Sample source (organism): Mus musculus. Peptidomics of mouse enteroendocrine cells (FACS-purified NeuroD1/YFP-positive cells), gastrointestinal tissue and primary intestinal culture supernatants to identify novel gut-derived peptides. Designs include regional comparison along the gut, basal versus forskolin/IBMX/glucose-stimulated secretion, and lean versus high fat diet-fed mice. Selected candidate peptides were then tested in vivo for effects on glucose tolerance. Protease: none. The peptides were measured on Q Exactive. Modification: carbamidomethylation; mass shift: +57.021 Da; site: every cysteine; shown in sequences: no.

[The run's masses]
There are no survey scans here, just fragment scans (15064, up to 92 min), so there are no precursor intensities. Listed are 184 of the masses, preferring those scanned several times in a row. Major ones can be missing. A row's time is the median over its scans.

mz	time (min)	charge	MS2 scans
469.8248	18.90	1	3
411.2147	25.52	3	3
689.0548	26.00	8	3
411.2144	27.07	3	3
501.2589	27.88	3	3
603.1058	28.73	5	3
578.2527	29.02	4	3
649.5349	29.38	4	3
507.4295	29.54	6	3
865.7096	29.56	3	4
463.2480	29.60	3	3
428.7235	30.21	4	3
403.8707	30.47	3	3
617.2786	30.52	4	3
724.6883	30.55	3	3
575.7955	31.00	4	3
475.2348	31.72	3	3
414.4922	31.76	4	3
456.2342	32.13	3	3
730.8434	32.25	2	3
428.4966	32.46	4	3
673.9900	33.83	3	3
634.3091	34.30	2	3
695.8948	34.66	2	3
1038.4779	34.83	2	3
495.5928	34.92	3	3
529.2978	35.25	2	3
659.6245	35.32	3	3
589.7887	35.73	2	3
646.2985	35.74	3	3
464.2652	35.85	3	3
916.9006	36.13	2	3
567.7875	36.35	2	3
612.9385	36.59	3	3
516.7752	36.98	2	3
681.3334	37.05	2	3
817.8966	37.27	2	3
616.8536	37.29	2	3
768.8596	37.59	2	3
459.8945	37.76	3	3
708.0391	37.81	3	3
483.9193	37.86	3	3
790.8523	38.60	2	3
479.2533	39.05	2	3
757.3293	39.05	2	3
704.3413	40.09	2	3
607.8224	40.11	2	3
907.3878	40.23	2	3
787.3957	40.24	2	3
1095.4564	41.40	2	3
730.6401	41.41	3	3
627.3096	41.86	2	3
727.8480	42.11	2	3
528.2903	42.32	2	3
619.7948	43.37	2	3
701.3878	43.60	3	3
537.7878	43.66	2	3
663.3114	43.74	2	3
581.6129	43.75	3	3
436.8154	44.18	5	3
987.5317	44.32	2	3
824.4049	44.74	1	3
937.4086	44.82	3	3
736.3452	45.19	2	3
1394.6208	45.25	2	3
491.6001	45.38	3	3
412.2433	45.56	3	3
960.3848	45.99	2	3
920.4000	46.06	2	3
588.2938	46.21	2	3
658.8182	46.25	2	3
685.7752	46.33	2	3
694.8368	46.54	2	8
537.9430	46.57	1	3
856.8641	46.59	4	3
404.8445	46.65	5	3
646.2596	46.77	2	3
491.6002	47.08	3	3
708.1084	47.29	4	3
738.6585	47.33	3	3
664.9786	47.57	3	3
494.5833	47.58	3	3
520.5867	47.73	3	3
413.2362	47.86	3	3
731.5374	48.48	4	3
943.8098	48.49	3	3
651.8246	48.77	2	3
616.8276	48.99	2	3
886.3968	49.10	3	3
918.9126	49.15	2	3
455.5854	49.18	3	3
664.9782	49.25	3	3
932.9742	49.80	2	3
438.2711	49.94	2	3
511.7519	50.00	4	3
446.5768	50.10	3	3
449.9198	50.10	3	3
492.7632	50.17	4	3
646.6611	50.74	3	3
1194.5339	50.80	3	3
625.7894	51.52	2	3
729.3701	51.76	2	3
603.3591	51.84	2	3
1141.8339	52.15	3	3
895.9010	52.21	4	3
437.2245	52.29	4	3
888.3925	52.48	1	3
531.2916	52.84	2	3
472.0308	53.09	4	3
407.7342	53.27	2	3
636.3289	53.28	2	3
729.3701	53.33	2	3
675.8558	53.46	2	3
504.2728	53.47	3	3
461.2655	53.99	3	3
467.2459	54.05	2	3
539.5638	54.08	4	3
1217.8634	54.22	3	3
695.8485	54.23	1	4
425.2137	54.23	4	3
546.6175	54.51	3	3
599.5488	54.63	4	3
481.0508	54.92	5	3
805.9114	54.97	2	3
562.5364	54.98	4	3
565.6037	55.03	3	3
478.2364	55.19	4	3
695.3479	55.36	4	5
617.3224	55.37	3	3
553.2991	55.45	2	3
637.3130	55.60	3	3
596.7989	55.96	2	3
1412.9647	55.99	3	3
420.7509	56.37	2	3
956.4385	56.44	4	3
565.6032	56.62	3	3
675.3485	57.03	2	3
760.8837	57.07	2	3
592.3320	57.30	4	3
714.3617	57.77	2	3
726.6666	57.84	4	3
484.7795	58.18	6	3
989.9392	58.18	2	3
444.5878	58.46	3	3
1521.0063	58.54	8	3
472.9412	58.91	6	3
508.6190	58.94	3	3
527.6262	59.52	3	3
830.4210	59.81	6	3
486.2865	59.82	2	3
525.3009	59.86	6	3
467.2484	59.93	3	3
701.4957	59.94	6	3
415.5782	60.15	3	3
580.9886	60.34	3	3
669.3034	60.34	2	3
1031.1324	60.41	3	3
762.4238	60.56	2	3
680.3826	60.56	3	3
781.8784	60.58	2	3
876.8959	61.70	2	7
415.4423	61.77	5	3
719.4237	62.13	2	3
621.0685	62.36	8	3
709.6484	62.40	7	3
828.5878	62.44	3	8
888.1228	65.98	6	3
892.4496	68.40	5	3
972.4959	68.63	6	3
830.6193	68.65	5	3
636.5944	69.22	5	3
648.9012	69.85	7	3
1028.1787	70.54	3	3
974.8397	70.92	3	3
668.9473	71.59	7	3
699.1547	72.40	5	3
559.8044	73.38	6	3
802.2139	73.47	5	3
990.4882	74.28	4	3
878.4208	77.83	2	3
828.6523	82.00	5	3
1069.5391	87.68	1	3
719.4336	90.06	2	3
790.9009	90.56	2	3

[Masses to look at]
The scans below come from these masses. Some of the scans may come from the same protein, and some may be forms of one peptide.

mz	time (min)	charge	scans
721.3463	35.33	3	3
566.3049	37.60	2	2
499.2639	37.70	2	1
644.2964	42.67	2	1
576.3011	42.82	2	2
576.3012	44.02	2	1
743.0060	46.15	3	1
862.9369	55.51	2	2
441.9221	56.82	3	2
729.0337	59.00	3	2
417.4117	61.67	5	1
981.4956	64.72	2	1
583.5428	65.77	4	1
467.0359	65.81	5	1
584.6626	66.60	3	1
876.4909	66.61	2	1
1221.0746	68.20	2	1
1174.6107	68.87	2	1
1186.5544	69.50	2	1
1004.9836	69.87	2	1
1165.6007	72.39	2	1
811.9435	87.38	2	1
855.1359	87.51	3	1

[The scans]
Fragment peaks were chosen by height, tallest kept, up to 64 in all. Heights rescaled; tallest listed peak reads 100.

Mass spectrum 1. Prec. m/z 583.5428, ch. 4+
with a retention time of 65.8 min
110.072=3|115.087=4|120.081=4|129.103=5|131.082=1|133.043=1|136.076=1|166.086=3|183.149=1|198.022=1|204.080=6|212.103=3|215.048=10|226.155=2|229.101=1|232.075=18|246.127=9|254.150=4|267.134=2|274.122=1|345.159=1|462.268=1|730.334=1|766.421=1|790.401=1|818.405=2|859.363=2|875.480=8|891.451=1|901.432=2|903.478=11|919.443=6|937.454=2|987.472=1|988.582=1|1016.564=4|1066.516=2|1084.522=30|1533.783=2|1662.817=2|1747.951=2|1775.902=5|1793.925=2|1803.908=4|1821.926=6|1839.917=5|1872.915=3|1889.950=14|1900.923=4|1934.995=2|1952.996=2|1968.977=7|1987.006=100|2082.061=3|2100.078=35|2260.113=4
Leading candidate: ACLPNLERVGHPKERCFTF, probability 99%
Source protein: NADH-cytochrome b5 reductase 3 (Cyb5r3, Q9DCN2)
Labelled peaks: 166.086 = y1 | 267.134 = y2 | 730.334 = y5 | 987.472 = y7 | 1084.522 = y8 | 1533.783 = y12 | 1662.817 = y13 | 1775.902 = y14 | 1889.950 = y15 | 1987.006 = y16 | 2100.078 = y17 | 2260.113 = y18 | 232.075 = b2 | 345.159 = b3 | 1066.516 = y8-H2O | 1872.915 = y15-NH3 | 1968.977 = y16-H2O | 2082.061 = y17-H2O | 937.454 = b8-NH3 | 1900.923 = b16-NH3 | 204.080 = a2 | 212.103 = int. PN | 226.155 = int. PK | 246.127 = int. CL-CO | 274.122 = int. CL | 110.072 = Imm-H | 120.081 = Imm-F | 133.043 = Imm-C(cam)

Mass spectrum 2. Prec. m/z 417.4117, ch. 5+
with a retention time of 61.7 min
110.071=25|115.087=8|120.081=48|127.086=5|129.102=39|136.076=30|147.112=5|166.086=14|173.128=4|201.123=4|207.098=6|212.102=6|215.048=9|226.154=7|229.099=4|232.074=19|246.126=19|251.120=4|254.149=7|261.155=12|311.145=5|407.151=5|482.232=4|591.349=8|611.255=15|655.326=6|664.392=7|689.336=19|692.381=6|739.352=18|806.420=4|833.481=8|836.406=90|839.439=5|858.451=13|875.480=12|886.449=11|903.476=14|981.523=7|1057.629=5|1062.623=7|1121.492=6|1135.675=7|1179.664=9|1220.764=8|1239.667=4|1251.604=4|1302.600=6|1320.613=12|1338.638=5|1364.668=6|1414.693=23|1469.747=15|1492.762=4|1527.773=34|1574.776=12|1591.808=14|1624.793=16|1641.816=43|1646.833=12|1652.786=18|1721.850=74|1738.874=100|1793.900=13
Compared with scan 1, this peptide measures about 248.12 Da lighter. Recurring here: scan 1's b2 and y1. Shifted by that mass: scan 1's y7 to 739.352 (y5 here), y8 to 836.406 (y6 here), y13 to 1414.693 (y11 here), y14 to 1527.773 (y12 here), y15 to 1641.816 (y13 here).
Leading candidate: ACLPNLERVGHPKERCF, probability 99%
Source protein: NADH-cytochrome b5 reductase 3 (Cyb5r3, Q9DCN2)
Labelled peaks: 166.086 = y1 | 611.255 = y4 | 739.352 = y5 | 836.406 = y6 | 1414.693 = y11 | 1527.773 = y12 | 1641.816 = y13 | 1738.874 = y14 | 232.074 = b2 | 1624.793 = y13-NH3 | 1721.850 = y14-NH3 | 212.102 = int. PN | 226.154 = int. PK | 110.071 = Imm-H | 120.081 = Imm-F

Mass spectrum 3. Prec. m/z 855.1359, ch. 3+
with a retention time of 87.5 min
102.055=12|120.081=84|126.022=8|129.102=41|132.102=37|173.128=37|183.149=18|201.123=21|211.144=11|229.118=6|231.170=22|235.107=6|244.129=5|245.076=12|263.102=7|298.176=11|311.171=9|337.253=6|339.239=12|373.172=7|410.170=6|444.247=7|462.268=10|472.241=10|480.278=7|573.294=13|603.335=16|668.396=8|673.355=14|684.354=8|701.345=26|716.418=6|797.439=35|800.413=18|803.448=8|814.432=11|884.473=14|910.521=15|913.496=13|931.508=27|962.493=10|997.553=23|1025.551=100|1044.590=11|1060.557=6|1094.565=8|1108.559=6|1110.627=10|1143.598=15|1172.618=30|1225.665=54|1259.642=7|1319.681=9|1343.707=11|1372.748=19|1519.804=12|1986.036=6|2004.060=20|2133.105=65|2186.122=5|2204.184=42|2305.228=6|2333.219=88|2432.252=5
Leading candidate: SLPIKESEIIDFFLGASLKDEVL, probability 98%
Source protein: Small ribosomal subunit protein uS5 (Rps2, P25444)
Labelled peaks: 132.102 = y1 | 231.170 = y2 | 603.335 = y5 | 716.418 = y6 | 803.448 = y7 | 931.508 = y9 | 1044.590 = y10 | 201.123 = b2 | 298.176 = b3 | 668.396 = b6 | 884.473 = b8 | 997.553 = b9 | 1110.627 = b10 | 1225.665 = b11 | 1372.748 = b12 | 1519.804 = b13 | 2204.184 = b20 | 2333.219 = b21 | 913.496 = y9-H2O | 173.128 = a2 | 2305.228 = a21 | 183.149 = int. LP-CO | 211.144 = int. LP | 229.118 = int. ID | 235.107 = int. DF-CO | 244.129 = int. KD | 245.076 = int. DE | 263.102 = int. DF | 339.239 = int. PIK | 373.172 = int. KDE | 410.170 = int. DFF | 444.247 = int. SLKD | 472.241 = int. KDEV | 684.354 = int. PIKESE | 102.055 = Imm-E | 120.081 = Imm-F

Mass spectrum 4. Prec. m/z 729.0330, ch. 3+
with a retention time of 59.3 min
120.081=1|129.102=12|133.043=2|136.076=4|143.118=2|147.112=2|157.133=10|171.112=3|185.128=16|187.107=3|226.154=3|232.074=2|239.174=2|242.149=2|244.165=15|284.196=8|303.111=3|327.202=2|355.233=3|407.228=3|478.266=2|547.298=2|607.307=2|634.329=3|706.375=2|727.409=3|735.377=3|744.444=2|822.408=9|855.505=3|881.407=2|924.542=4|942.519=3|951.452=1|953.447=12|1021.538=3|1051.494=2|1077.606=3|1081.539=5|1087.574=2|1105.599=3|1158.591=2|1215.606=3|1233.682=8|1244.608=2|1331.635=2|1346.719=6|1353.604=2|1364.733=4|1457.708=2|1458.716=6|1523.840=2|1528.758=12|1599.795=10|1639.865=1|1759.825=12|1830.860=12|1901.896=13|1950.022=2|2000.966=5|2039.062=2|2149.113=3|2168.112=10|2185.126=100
Leading candidate: ALVAACAAGGQGHAMIVEAYPK, probability 99%
Source protein: Trifunctional enzyme subunit beta, mitochondrial (Hadhb, Q99JY0)
Labelled peaks: 147.112 = y1 | 244.165 = y2 | 407.228 = y3 | 478.266 = y4 | 607.307 = y5 | 706.375 = y6 | 1021.538 = y9 | 1158.591 = y10 | 1215.606 = y11 | 1457.708 = y14 | 1528.758 = y15 | 1599.795 = y16 | 1759.825 = y17 | 1830.860 = y18 | 1901.896 = y19 | 951.452 = y19^2 | 2000.966 = y20 | 185.128 = b2 | 284.196 = b3 | 355.233 = b4 | 129.102 = y1-H2O | 226.154 = y2-H2O | 953.447 = b11-NH3 | 157.133 = a2 | 242.149 = int. VAA | 303.111 = int. AAC | 133.043 = Imm-C(cam) | 136.076 = Imm-Y

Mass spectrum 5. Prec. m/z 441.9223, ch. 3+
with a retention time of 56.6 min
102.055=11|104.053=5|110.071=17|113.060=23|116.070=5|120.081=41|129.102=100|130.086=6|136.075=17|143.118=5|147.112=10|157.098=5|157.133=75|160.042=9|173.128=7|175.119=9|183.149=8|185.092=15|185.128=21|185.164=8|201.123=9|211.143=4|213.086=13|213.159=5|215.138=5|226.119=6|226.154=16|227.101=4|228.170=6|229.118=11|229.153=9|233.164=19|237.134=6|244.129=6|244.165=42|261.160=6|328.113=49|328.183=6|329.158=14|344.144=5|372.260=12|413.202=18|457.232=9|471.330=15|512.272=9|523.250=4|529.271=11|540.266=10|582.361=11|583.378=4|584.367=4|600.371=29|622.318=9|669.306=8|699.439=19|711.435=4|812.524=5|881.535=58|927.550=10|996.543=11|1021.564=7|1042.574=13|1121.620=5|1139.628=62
Leading candidate: ALPDDLVEVKPK, probability 99%
Source protein: Plastin-1 (Pls1, Q3V0K9)
Labelled peaks: 147.112 = y1 | 244.165 = y2 | 372.260 = y3 | 471.330 = y4 | 600.371 = y5 | 699.439 = y6 | 812.524 = y7 | 927.550 = y8 | 1042.574 = y9 | 1139.628 = y10 | 185.128 = b2 | 129.102 = y1-H2O | 130.086 = y1-NH3 | 226.154 = y2-H2O | 582.361 = y5-H2O | 1121.620 = y10-H2O | 157.133 = a2 | 328.113 = int. PDD | 328.183 = int. DLV | 344.144 = int. DDL | 457.232 = int. DLVE | 540.266 = int. PDDLV | 669.306 = int. PDDLVE | 102.055 = Imm-E

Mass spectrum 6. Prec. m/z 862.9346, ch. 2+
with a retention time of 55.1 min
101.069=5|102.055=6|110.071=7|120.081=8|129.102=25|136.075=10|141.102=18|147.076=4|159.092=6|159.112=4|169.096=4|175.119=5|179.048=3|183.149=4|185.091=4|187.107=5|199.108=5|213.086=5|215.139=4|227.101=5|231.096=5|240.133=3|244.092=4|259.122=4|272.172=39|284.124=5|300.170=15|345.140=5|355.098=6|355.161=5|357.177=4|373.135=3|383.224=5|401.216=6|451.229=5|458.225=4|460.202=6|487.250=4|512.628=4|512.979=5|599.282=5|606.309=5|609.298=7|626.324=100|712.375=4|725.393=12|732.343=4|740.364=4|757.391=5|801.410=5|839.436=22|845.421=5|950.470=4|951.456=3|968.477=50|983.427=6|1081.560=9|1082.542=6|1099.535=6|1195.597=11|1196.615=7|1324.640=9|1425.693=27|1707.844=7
Leading candidate: IWTENIENVPQEPR, probability 99%
Source protein: Synemin (Synm, Q70IV5)
Labelled peaks: 175.119 = y1 | 272.172 = y2 | 626.324 = y5 | 725.393 = y6 | 839.436 = y7 | 968.477 = y8 | 1081.560 = y9 | 1195.597 = y10 | 1425.693 = y12 | 300.170 = b2 | 401.216 = b3 | 757.391 = b6 | 1099.535 = b9 | 1324.640 = b11 | 609.298 = y5-NH3 | 950.470 = y8-H2O | 951.456 = y8-NH3 | 740.364 = b6-NH3 | 199.108 = int. EP-CO | 213.086 = int. TE-H2O | 227.101 = int. EP | 231.096 = int. TE | 244.092 = int. EN | 345.140 = int. TEN | 355.161 = int. PQE | 357.177 = int. ENI | 458.225 = int. TENI | 102.055 = Imm-E | 159.092 = Imm-W

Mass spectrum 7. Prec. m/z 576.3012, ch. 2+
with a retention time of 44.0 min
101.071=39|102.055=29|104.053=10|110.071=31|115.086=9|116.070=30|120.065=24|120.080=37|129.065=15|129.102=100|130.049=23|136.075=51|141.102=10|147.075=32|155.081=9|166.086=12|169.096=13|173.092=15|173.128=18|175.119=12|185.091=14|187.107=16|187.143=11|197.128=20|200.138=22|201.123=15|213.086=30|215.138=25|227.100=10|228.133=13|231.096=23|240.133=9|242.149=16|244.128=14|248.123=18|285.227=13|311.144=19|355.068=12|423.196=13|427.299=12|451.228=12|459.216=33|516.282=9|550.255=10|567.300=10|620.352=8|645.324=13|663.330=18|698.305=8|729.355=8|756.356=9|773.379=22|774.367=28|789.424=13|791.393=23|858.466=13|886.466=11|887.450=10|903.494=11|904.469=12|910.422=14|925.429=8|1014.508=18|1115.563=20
Leading candidate: QIKYEELQT, probability 85%
Labelled peaks: 120.065 = y1 | 248.123 = y2 | 242.149 = b2 | 791.393 = b6 | 904.469 = b7 | 102.055 = y1-H2O | 231.096 = y2-NH3 | 516.282 = b4-NH3 | 645.324 = b5-NH3 | 773.379 = b6-H2O | 774.367 = b6-NH3 | 886.466 = b7-H2O | 887.450 = b7-NH3 | 1014.508 = b8-H2O | 101.071 = a1 | 567.300 = precursor-H2O^2 | 136.075 = Imm-Y

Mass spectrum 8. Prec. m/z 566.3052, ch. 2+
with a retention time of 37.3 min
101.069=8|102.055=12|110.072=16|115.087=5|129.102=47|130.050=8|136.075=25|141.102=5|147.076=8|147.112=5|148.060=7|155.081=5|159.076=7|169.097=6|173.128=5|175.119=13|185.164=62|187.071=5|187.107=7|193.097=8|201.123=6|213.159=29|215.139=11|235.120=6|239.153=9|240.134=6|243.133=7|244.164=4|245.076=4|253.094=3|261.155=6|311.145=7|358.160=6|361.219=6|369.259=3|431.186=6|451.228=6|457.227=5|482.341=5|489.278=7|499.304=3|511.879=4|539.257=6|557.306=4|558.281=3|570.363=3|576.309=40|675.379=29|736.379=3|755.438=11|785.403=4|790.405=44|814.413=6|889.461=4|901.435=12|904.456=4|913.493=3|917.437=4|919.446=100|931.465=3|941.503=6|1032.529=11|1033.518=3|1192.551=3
Leading candidate: VLEDVSQSVR, probability 99%
Source protein: Synemin (Synm, Q70IV5)
Labelled peaks: 175.119 = y1 | 361.219 = y3 | 489.278 = y4 | 576.309 = y5 | 675.379 = y6 | 790.405 = y7 | 919.446 = y8 | 1032.529 = y9 | 213.159 = b2 | 457.227 = b4 | 901.435 = y8-H2O | 185.164 = a2 | 169.097 = int. VS-H2O | 187.107 = int. VS | 215.139 = int. LE-CO | 243.133 = int. LE | 245.076 = int. ED | 358.160 = int. LED | 102.055 = Imm-E

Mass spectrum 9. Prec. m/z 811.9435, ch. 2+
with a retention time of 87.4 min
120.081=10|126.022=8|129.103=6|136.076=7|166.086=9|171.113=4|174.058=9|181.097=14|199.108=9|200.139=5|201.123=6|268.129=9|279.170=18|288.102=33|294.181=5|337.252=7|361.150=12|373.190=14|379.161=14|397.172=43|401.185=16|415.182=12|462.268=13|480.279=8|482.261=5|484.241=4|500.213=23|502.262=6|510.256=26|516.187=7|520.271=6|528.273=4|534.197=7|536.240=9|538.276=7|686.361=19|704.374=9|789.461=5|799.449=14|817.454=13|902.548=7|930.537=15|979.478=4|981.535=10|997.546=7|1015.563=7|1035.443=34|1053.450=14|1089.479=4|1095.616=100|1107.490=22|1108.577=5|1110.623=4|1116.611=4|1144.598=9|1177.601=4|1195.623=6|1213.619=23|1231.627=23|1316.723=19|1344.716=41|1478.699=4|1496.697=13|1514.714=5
Leading candidate: [Acetyl]-SSPTIPSRLYSLLF, probability 99%
Source protein: Cytochrome b-c1 complex subunit 9 (Uqcr10, Q8R1I1)
Labelled peaks: 166.086 = y1 | 279.170 = y2 | 1095.616 = y9 | 415.182 = b4 | 981.535 = b9 | 1144.598 = b10 | 1231.627 = b11 | 1344.716 = b12 | 397.172 = b4-H2O | 510.256 = b5-H2O | 482.261 = b9-H2O^2 | 1213.619 = b11-H2O | 1116.611 = a10 | 1316.723 = a12 | 171.113 = int. PT-CO | 181.097 = int. PT-H2O | 199.108 = int. PT | 201.123 = int. SL | 704.374 = int. PSRLYS | 120.081 = Imm-F | 136.076 = Imm-Y

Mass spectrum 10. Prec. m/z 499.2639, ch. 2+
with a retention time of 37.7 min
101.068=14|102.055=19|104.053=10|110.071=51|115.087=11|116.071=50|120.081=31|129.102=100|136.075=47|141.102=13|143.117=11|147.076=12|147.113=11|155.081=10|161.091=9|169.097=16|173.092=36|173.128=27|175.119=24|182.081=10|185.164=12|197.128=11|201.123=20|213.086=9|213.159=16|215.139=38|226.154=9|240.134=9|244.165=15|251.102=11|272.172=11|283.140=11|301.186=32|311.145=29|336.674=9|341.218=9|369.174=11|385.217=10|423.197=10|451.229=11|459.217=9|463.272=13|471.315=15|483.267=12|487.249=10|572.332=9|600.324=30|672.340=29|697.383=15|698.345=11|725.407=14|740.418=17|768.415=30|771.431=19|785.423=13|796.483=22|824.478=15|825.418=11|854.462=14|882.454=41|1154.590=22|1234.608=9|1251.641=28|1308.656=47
Leading candidate: ATDRRPAGGP, probability 75%; or TVLPTPDTGP, probability 5%
Source protein: AT-rich interactive domain-containing protein 1A (Arid1a, A2BH40), if the peptide is right
Labelled peaks (top candidate): 116.071 = y1 | 173.092 = b2 | 600.324 = b5 | 697.383 = b6 | 768.415 = b7 | 825.418 = b8 | 882.454 = b9 | 283.140 = y4-H2O | 155.081 = b2-H2O | 740.418 = a7 | 854.462 = a9

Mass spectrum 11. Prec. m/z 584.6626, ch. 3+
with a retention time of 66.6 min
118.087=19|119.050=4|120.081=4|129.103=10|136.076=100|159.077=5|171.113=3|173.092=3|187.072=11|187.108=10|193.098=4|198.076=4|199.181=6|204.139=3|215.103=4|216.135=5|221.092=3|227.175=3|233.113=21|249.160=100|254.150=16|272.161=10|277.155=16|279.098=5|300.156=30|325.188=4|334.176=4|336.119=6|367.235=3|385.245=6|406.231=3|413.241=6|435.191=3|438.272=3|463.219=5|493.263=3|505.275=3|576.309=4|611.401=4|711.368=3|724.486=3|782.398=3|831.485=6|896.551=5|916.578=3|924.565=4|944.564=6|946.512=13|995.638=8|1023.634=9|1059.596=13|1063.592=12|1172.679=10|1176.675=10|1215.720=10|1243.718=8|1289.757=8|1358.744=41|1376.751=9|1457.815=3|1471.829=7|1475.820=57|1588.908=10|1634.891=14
Leading candidate: YIGEIIGKRGIVGYDV, probability 99%
Source protein: ATP synthase F(0) complex subunit g, mitochondrial (Atp5mg, Q9CPQ8)
Labelled peaks: 118.087 = y1 | 233.113 = y2 | 1063.592 = y10 | 1176.675 = y11 | 1289.757 = y12 | 1475.820 = y14 | 1588.908 = y15 | 277.155 = b2 | 334.176 = b3 | 463.219 = b4 | 576.309 = b5 | 1634.891 = b15 | 215.103 = y2-H2O | 435.191 = y4-H2O | 1457.815 = y14-H2O | 249.160 = a2 | 159.077 = int. GE-CO | 171.113 = int. IG | 187.072 = int. GE | 193.098 = int. GY-CO | 199.181 = int. II-CO | 221.092 = int. GY | 227.175 = int. II | 279.098 = int. YD | 300.156 = int. IGE | 336.119 = int. GYD | 413.241 = int. IGEI | 136.076 = Imm-Y

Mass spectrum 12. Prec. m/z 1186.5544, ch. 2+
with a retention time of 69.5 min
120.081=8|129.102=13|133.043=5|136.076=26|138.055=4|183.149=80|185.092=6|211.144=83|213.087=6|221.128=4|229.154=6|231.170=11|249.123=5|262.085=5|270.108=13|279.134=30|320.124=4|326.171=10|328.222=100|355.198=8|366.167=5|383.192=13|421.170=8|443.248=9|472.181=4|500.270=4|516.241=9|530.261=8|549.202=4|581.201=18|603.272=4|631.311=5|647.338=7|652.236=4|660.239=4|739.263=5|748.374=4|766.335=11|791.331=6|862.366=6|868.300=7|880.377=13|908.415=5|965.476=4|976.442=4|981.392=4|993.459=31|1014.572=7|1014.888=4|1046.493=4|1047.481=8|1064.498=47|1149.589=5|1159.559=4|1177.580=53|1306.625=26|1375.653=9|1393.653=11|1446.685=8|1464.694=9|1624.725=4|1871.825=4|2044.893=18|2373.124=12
Leading candidate: KGGTGDSYNLAIESACTFGDPIV, probability 99%
Source protein: Cathepsin Z (Ctsz, Q9WUU7)
Labelled peaks: 231.170 = y2 | 328.222 = y3 | 443.248 = y4 | 500.270 = y5 | 647.338 = y6 | 908.415 = y8 | 516.241 = b6 | 603.272 = b7 | 766.335 = b8 | 880.377 = b9 | 993.459 = b10 | 1064.498 = b11 | 1177.580 = b12 | 1306.625 = b13 | 1393.653 = b14 | 1464.694 = b15 | 1624.725 = b16 | 2044.893 = b20 | 862.366 = b9-H2O | 976.442 = b10-NH3 | 1046.493 = b11-H2O | 1047.481 = b11-NH3 | 1375.653 = b14-H2O | 1446.685 = b15-H2O | 1149.589 = a12 | 183.149 = int. PI-CO | 185.092 = int. DP-CO | 211.144 = int. PI | 213.087 = int. DP | 221.128 = int. TF-CO | 249.123 = int. TF | 262.085 = int. CT | 270.108 = int. GDP | 320.124 = int. FGD | 326.171 = int. DPI | 383.192 = int. GDPI | 421.170 = int. TFGD | 120.081 = Imm-F | 133.043 = Imm-C(cam) | 136.076 = Imm-Y

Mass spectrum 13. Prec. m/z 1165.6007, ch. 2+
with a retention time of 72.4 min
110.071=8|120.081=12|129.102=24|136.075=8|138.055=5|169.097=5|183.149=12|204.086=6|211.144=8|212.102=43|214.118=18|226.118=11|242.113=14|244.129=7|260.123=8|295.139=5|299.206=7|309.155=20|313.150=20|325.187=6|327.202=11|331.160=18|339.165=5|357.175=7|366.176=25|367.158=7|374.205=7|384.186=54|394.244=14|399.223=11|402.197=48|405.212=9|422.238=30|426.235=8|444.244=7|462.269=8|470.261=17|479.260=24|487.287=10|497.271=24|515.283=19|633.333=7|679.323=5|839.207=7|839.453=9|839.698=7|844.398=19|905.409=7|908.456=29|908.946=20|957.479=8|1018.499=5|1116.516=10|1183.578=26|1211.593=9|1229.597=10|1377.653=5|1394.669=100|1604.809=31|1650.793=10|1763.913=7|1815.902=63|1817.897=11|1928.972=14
Leading candidate: STAAALPNPIPNPEICYNKLF, probability 90%
Source protein: Aldehyde dehydrogenase X, mitochondrial (Aldh1b1, Q9CZS1)
Labelled peaks: 844.398 = y6 | 957.479 = y7 | 1183.578 = y9 | 1394.669 = y11 | 1604.809 = y13 | 1815.902 = y15 | 908.456 = y15^2 | 1928.972 = y16 | 260.123 = b3 | 331.160 = b4 | 402.197 = b5 | 515.283 = b6 | 1377.653 = y11-NH3 | 242.113 = b3-H2O | 313.150 = b4-H2O | 384.186 = b5-H2O | 497.271 = b6-H2O | 374.205 = a5 | 487.287 = a6 | 183.149 = int. LP-CO | 211.144 = int. LP | 212.102 = int. PN | 214.118 = int. AAA | 226.118 = int. TAA-H2O | 244.129 = int. TAA | 309.155 = int. PNP | 325.187 = int. LPN | 327.202 = int. AAAL | 422.238 = int. LPNP | 633.333 = int. PNPIPN | 120.081 = Imm-F | 136.075 = Imm-Y

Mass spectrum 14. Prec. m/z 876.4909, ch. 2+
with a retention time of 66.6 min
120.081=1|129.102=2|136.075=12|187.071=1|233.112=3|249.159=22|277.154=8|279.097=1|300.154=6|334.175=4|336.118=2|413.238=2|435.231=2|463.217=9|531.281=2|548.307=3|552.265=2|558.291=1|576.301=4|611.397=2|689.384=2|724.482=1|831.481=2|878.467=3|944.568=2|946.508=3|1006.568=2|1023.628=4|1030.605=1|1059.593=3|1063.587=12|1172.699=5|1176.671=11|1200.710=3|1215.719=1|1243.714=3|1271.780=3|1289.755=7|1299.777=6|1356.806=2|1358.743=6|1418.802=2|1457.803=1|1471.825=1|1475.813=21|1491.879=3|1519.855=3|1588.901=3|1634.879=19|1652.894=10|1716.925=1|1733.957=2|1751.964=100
The same neutral mass as scan 11, at another charge and at about the same time. Shared peaks include that scan's b5, b15, y2, y10, y11, y12, y14 and y15.
Leading candidate: YIGEIIGKRGIVGYDV, probability 99%
Source protein: ATP synthase F(0) complex subunit g, mitochondrial (Atp5mg, Q9CPQ8)
Labelled peaks: 233.112 = y2 | 552.265 = y5 | 878.467 = y8 | 1006.568 = y9 | 1063.587 = y10 | 1176.671 = y11 | 1289.755 = y12 | 1418.802 = y13 | 1475.813 = y14 | 1588.901 = y15 | 277.154 = b2 | 334.175 = b3 | 463.217 = b4 | 576.301 = b5 | 689.384 = b6 | 1030.605 = b9 | 1200.710 = b11 | 1299.777 = b12 | 1356.806 = b13 | 1519.855 = b14 | 1634.879 = b15 | 1457.803 = y14-H2O | 558.291 = b5-H2O | 249.159 = a2 | 548.307 = a5 | 1271.780 = a12 | 1751.964 = precursor | 187.071 = int. GE | 279.097 = int. YD | 300.154 = int. IGE | 336.118 = int. GYD | 413.238 = int. IGEI | 136.075 = Imm-Y

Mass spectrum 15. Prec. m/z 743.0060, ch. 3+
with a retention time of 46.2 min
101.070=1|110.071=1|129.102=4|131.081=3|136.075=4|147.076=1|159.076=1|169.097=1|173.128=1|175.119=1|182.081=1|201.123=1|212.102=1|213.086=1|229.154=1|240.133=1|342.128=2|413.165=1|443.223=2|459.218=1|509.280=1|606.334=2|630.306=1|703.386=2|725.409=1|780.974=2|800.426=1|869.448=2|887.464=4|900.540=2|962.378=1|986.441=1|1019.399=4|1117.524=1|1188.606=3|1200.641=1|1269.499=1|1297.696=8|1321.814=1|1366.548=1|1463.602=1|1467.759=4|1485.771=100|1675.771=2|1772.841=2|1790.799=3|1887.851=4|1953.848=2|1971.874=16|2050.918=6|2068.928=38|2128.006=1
Leading candidate: SAPPTRGPPPSYGGSSRYDDY, probability 90%
Source protein: RNA-binding motif protein, X chromosome (Rbmx, Q9WV02) (or a close relative)
Labelled peaks: 182.081 = y1 | 962.378 = y8 | 1019.399 = y9 | 1269.499 = y11 | 1366.548 = y12 | 1463.602 = y13 | 1971.874 = y18 | 986.441 = y18^2 | 2068.928 = y19 | 159.076 = b2 | 1953.848 = y18-H2O | 2050.918 = y19-H2O | 131.081 = a2 | 509.280 = int. PPTRG | 606.334 = int. PPTRGP | 136.075 = Imm-Y

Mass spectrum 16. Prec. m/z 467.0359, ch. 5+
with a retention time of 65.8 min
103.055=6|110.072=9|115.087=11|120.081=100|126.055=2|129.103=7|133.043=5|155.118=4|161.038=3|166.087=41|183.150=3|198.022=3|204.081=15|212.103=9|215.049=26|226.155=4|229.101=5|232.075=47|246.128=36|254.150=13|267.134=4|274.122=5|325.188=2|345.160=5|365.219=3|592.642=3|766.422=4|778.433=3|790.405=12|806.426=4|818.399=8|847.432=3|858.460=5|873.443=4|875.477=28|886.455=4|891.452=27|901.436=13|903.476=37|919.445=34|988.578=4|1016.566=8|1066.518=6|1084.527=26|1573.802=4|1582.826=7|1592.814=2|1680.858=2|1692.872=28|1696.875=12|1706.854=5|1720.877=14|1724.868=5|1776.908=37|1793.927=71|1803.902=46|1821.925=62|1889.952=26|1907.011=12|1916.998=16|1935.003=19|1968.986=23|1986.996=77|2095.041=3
The same neutral mass as scan 1, in a different charge state and at about the same time. The peaks in common include that scan's b2, b3, y1, y2, y8, y15 and y16.
Leading candidate: ACLPNLERVGHPKERCFTF, probability 90%
Source protein: NADH-cytochrome b5 reductase 3 (Cyb5r3, Q9DCN2)
Labelled peaks: 166.087 = y1 | 267.134 = y2 | 1084.527 = y8 | 592.642 = y14^3 | 1889.952 = y15 | 1986.996 = y16 | 232.075 = b2 | 345.160 = b3 | 1066.518 = y8-H2O | 1968.986 = y16-H2O | 204.081 = a2 | 325.188 = int. LPN | 818.399 = int. PKERCF | 110.072 = Imm-H | 120.081 = Imm-F | 133.043 = Imm-C(cam)

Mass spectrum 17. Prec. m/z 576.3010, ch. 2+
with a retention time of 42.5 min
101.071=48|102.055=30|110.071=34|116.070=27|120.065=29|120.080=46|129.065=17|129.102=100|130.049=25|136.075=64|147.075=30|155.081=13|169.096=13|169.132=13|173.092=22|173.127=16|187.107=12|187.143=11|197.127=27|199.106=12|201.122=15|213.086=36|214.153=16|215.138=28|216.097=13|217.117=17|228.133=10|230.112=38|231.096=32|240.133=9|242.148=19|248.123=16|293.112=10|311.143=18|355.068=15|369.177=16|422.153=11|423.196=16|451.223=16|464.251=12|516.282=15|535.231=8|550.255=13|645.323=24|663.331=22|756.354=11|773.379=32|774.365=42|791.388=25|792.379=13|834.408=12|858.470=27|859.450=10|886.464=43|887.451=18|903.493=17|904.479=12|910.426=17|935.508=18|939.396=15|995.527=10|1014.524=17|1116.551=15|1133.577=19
Same precursor as scan 7. Recurring here: scan 7's b2, b6, b7, y1 and y2.
Leading candidate: QIKYEELQT, probability 85%
Labelled peaks: 120.065 = y1 | 248.123 = y2 | 242.148 = b2 | 791.388 = b6 | 904.479 = b7 | 102.055 = y1-H2O | 230.112 = y2-H2O | 231.096 = y2-NH3 | 516.282 = b4-NH3 | 645.323 = b5-NH3 | 773.379 = b6-H2O | 774.365 = b6-NH3 | 886.464 = b7-H2O | 887.451 = b7-NH3 | 1014.524 = b8-H2O | 101.071 = a1 | 214.153 = a2 | 422.153 = int. YEE | 136.075 = Imm-Y

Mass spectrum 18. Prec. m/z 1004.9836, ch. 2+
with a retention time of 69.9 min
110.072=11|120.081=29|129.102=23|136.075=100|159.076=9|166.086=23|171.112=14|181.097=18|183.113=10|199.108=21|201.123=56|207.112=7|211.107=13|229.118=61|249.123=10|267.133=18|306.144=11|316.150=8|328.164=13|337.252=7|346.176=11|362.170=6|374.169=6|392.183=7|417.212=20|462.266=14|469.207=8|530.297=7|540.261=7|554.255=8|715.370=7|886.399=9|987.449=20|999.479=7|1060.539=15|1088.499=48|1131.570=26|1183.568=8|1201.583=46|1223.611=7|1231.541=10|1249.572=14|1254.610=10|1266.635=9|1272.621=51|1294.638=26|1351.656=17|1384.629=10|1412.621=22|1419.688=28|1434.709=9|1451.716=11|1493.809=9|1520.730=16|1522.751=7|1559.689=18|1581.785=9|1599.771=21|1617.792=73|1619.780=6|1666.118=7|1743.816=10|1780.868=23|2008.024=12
Leading candidate: EVYPTFALTTRGDAYGTF, probability 99%
Source protein: APOBEC1 complementation factor (A1cf, Q5YD48)
Labelled peaks: 166.086 = y1 | 267.133 = y2 | 886.399 = y8 | 987.449 = y9 | 1088.499 = y10 | 1201.583 = y11 | 1272.621 = y12 | 1419.688 = y13 | 1520.730 = y14 | 1617.792 = y15 | 229.118 = b2 | 392.183 = b3 | 1451.716 = b13 | 1522.751 = b14 | 249.123 = y2-H2O | 306.144 = y3-H2O | 469.207 = y4-H2O | 1183.568 = y11-H2O | 1254.610 = y12-H2O | 1599.771 = y15-H2O | 211.107 = b2-H2O | 374.169 = b3-H2O | 201.123 = a2 | 159.076 = int. GT | 171.112 = int. PT-CO | 181.097 = int. PT-H2O | 199.108 = int. PT | 328.164 = int. PTF-H2O | 346.176 = int. PTF | 362.170 = int. YPT | 417.212 = int. PTFA | 530.297 = int. PTFAL | 120.081 = Imm-F | 136.075 = Imm-Y

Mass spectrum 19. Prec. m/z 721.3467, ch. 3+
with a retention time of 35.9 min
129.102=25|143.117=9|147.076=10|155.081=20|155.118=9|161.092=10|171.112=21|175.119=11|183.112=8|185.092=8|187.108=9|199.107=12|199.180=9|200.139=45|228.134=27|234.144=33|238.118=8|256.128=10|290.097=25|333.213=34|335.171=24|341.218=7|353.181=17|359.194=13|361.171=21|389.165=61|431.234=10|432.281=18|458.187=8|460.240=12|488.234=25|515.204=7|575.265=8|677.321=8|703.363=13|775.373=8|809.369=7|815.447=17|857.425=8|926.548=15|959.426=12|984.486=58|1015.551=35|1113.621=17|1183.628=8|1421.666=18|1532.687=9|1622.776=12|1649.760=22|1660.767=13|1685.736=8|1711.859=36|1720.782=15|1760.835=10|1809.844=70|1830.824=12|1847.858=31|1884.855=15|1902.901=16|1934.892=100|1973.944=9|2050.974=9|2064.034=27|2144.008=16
Leading candidate: NLSSTTDDESPKLTQNGAQR, probability 90%
Source protein: Ladinin-1 (Lad1, P57016)
Labelled peaks: 175.119 = y1 | 431.234 = y4 | 1015.551 = y9 | 1760.835 = y16 | 1847.858 = y17 | 1934.892 = y18 | 228.134 = b2 | 809.369 = b15^2 | 1830.824 = y17-NH3 | 959.426 = y18-NH3^2 | 200.139 = a2

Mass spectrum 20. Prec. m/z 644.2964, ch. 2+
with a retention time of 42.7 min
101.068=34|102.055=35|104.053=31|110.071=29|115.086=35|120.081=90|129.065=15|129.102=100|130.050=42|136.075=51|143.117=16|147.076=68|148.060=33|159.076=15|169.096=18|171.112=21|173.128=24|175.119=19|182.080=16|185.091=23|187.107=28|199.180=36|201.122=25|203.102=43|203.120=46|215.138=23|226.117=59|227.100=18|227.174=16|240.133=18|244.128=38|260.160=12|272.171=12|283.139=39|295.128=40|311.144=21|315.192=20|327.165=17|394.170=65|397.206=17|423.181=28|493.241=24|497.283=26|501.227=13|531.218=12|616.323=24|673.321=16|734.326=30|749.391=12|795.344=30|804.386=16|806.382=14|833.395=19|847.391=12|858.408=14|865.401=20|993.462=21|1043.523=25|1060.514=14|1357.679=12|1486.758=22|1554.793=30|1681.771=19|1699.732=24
Leading candidate: [Gln->pyro-Glu]-QGPQVDKEQFE, probability 99%
Source protein: Aldehyde dehydrogenase X, mitochondrial (Aldh1b1, Q9CZS1)
Labelled peaks: 148.060 = y1 | 295.128 = y2 | 423.181 = y3 | 795.344 = y6 | 394.170 = b4 | 493.241 = b5 | 865.401 = b8 | 993.462 = b9 | 130.050 = y1-H2O | 847.391 = b8-H2O | 283.139 = int. GPQ | 501.227 = int. DKEQ | 102.055 = Imm-E | 120.081 = Imm-F

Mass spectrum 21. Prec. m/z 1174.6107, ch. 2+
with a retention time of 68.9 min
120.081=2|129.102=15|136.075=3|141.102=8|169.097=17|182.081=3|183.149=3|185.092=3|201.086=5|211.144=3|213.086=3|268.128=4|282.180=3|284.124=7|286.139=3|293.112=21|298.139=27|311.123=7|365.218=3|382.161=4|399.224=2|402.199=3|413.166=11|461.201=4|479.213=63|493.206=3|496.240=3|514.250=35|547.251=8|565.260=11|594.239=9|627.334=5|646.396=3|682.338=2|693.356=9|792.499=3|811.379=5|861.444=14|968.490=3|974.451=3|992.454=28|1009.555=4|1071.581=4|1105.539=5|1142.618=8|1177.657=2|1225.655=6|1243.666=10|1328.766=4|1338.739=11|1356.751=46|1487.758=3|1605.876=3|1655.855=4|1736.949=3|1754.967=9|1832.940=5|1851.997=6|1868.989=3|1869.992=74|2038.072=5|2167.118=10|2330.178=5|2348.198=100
Leading candidate: [Acetyl]-SGSKYKPAPLATLPSTLDPAEY, probability 98%
Source protein: NADH dehydrogenase [ubiquinone] 1 beta subcomplex subunit 4 (Ndufb4, Q9CQC7)
Labelled peaks: 182.081 = y1 | 311.123 = y2 | 382.161 = y3 | 479.213 = y4 | 594.239 = y5 | 992.454 = y9 | 1105.539 = y10 | 1487.758 = y14 | 1655.855 = y16 | 402.199 = b4 | 565.260 = b5 | 693.356 = b6 | 861.444 = b8 | 1071.581 = b10 | 1142.618 = b11 | 1243.666 = b12 | 1356.751 = b13 | 1754.967 = b17 | 1869.992 = b18 | 2038.072 = b20 | 2167.118 = b21 | 293.112 = y2-H2O | 461.201 = y4-H2O | 974.451 = y9-H2O | 547.251 = b5-H2O | 1225.655 = b12-H2O | 1338.739 = b13-H2O | 1736.949 = b17-H2O | 1851.997 = b18-H2O | 2348.198 = precursor | 141.102 = int. PA-CO | 169.097 = int. PA | 183.149 = int. PL-CO | 185.092 = int. PS | 201.086 = int. AE | 211.144 = int. PL | 213.086 = int. DP | 268.128 = int. PST-H2O | 282.180 = int. APL | 284.124 = int. DPA | 286.139 = int. PST | 298.139 = int. PAE | 399.224 = int. TLPS | 413.166 = int. DPAE | 514.250 = int. PSTLD | 136.075 = Imm-Y

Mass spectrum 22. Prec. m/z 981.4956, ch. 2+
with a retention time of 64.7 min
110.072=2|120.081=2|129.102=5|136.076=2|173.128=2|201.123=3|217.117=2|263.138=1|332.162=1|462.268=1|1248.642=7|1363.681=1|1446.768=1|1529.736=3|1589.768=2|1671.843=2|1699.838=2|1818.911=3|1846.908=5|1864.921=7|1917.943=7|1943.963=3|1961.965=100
Leading candidate: TVTAPEDTRRICEGLFP, probability 90%
Source protein: Phosphomannomutase 2 (Pmm2, Q9Z2M7)
Labelled peaks: 263.138 = y2 | 1248.642 = y10 | 1363.681 = y11 | 1589.768 = y13 | 201.123 = b2 | 1529.736 = b13 | 1699.838 = b15 | 1846.908 = b16 | 173.128 = a2 | 1671.843 = a15 | 1818.911 = a16 | 1961.965 = precursor | 120.081 = Imm-F

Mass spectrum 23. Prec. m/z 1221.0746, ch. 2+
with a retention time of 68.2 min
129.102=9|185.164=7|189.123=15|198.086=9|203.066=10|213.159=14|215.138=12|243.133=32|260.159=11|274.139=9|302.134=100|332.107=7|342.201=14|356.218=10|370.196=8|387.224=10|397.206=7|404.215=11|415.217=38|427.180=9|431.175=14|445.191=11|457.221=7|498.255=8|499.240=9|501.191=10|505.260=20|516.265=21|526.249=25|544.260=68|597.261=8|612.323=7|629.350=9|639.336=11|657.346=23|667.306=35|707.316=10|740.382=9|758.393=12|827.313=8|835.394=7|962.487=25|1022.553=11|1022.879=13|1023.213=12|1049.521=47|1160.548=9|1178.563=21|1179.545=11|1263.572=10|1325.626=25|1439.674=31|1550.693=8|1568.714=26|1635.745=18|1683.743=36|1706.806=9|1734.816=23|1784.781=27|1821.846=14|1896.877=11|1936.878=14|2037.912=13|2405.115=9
Leading candidate: SDVLELTDENFESRVSDTGSAGL, probability 99%
Source protein: Protein disulfide-isomerase A3 (Pdia3, P27773)
Labelled peaks: 189.123 = y2 | 260.159 = y3 | 404.215 = y5 | 505.260 = y6 | 707.316 = y8 | 962.487 = y10 | 1049.521 = y11 | 1178.563 = y12 | 1325.626 = y13 | 1439.674 = y14 | 1568.714 = y15 | 1683.743 = y16 | 1784.781 = y17 | 203.066 = b2 | 302.134 = b3 | 415.217 = b4 | 544.260 = b5 | 657.346 = b6 | 758.393 = b7 | 1263.572 = b11 | 1635.745 = b14 | 1734.816 = b15 | 1821.846 = b16 | 1936.878 = b17 | 2037.912 = b18 | 1160.548 = y12-H2O | 1550.693 = y15-H2O | 397.206 = b4-H2O | 526.249 = b5-H2O | 639.336 = b6-H2O | 740.382 = b7-H2O | 274.139 = a3 | 387.224 = a4 | 516.265 = a5 | 629.350 = a6 | 185.164 = int. VL-CO | 213.159 = int. VL | 215.138 = int. LT | 243.133 = int. LE | 342.201 = int. VLE | 356.218 = int. LEL

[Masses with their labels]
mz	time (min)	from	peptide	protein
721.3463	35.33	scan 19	NLSSTTDDESPKLTQNGAQR	Lad1
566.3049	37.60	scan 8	VLEDVSQSVR	Synm
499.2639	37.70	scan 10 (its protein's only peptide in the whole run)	ATDRRPAGGP (uncertain)	Arid1a, if the peptide is right (rests on one peptide)
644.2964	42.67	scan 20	[Gln->pyro-Glu]-QGPQVDKEQFE	Aldh1b1
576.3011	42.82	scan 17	QIKYEELQT	-
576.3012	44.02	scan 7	QIKYEELQT	-
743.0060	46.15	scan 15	SAPPTRGPPPSYGGSSRYDDY	Rbmx (or a close relative)
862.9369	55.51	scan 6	IWTENIENVPQEPR	Synm
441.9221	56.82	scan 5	ALPDDLVEVKPK	Pls1
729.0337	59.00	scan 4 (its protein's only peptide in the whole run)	ALVAACAAGGQGHAMIVEAYPK	Hadhb (rests on one peptide)
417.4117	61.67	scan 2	ACLPNLERVGHPKERCF	Cyb5r3
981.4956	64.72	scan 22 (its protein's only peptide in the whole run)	TVTAPEDTRRICEGLFP	Pmm2 (rests on one peptide)
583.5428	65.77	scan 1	ACLPNLERVGHPKERCFTF	Cyb5r3
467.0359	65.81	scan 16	ACLPNLERVGHPKERCFTF	Cyb5r3
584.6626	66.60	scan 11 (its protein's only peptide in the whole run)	YIGEIIGKRGIVGYDV	Atp5mg (rests on one peptide)
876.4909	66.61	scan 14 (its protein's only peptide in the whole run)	YIGEIIGKRGIVGYDV	Atp5mg (rests on one peptide)
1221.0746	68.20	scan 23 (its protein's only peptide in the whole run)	SDVLELTDENFESRVSDTGSAGL	Pdia3 (rests on one peptide)
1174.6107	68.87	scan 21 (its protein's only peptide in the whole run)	[Acetyl]-SGSKYKPAPLATLPSTLDPAEY	Ndufb4 (rests on one peptide)
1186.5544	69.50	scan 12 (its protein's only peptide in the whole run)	KGGTGDSYNLAIESACTFGDPIV	Ctsz (rests on one peptide)
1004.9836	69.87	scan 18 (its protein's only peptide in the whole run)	EVYPTFALTTRGDAYGTF	A1cf (rests on one peptide)
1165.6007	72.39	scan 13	STAAALPNPIPNPEICYNKLF	Aldh1b1
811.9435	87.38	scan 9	[Acetyl]-SSPTIPSRLYSLLF	Uqcr10
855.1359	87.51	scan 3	SLPIKESEIIDFFLGASLKDEVL	Rps2

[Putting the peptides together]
- Scans 1, 2 and 16: 2 peptides of NADH-cytochrome b5 reductase 3 (Cyb5r3, Q9DCN2). These scans cover residues 283-301 of its 301 residues.
- Scans 6 and 8: 2 peptides of Synemin (Synm, Q70IV5). These scans cover residues 325-338 and 1116-1125 of its 1561 residues.
- Scans 13 and 20: 2 peptides of Aldehyde dehydrogenase X, mitochondrial (Aldh1b1, Q9CZS1). These scans cover residues 22-42 and 360-370 of its 519 residues.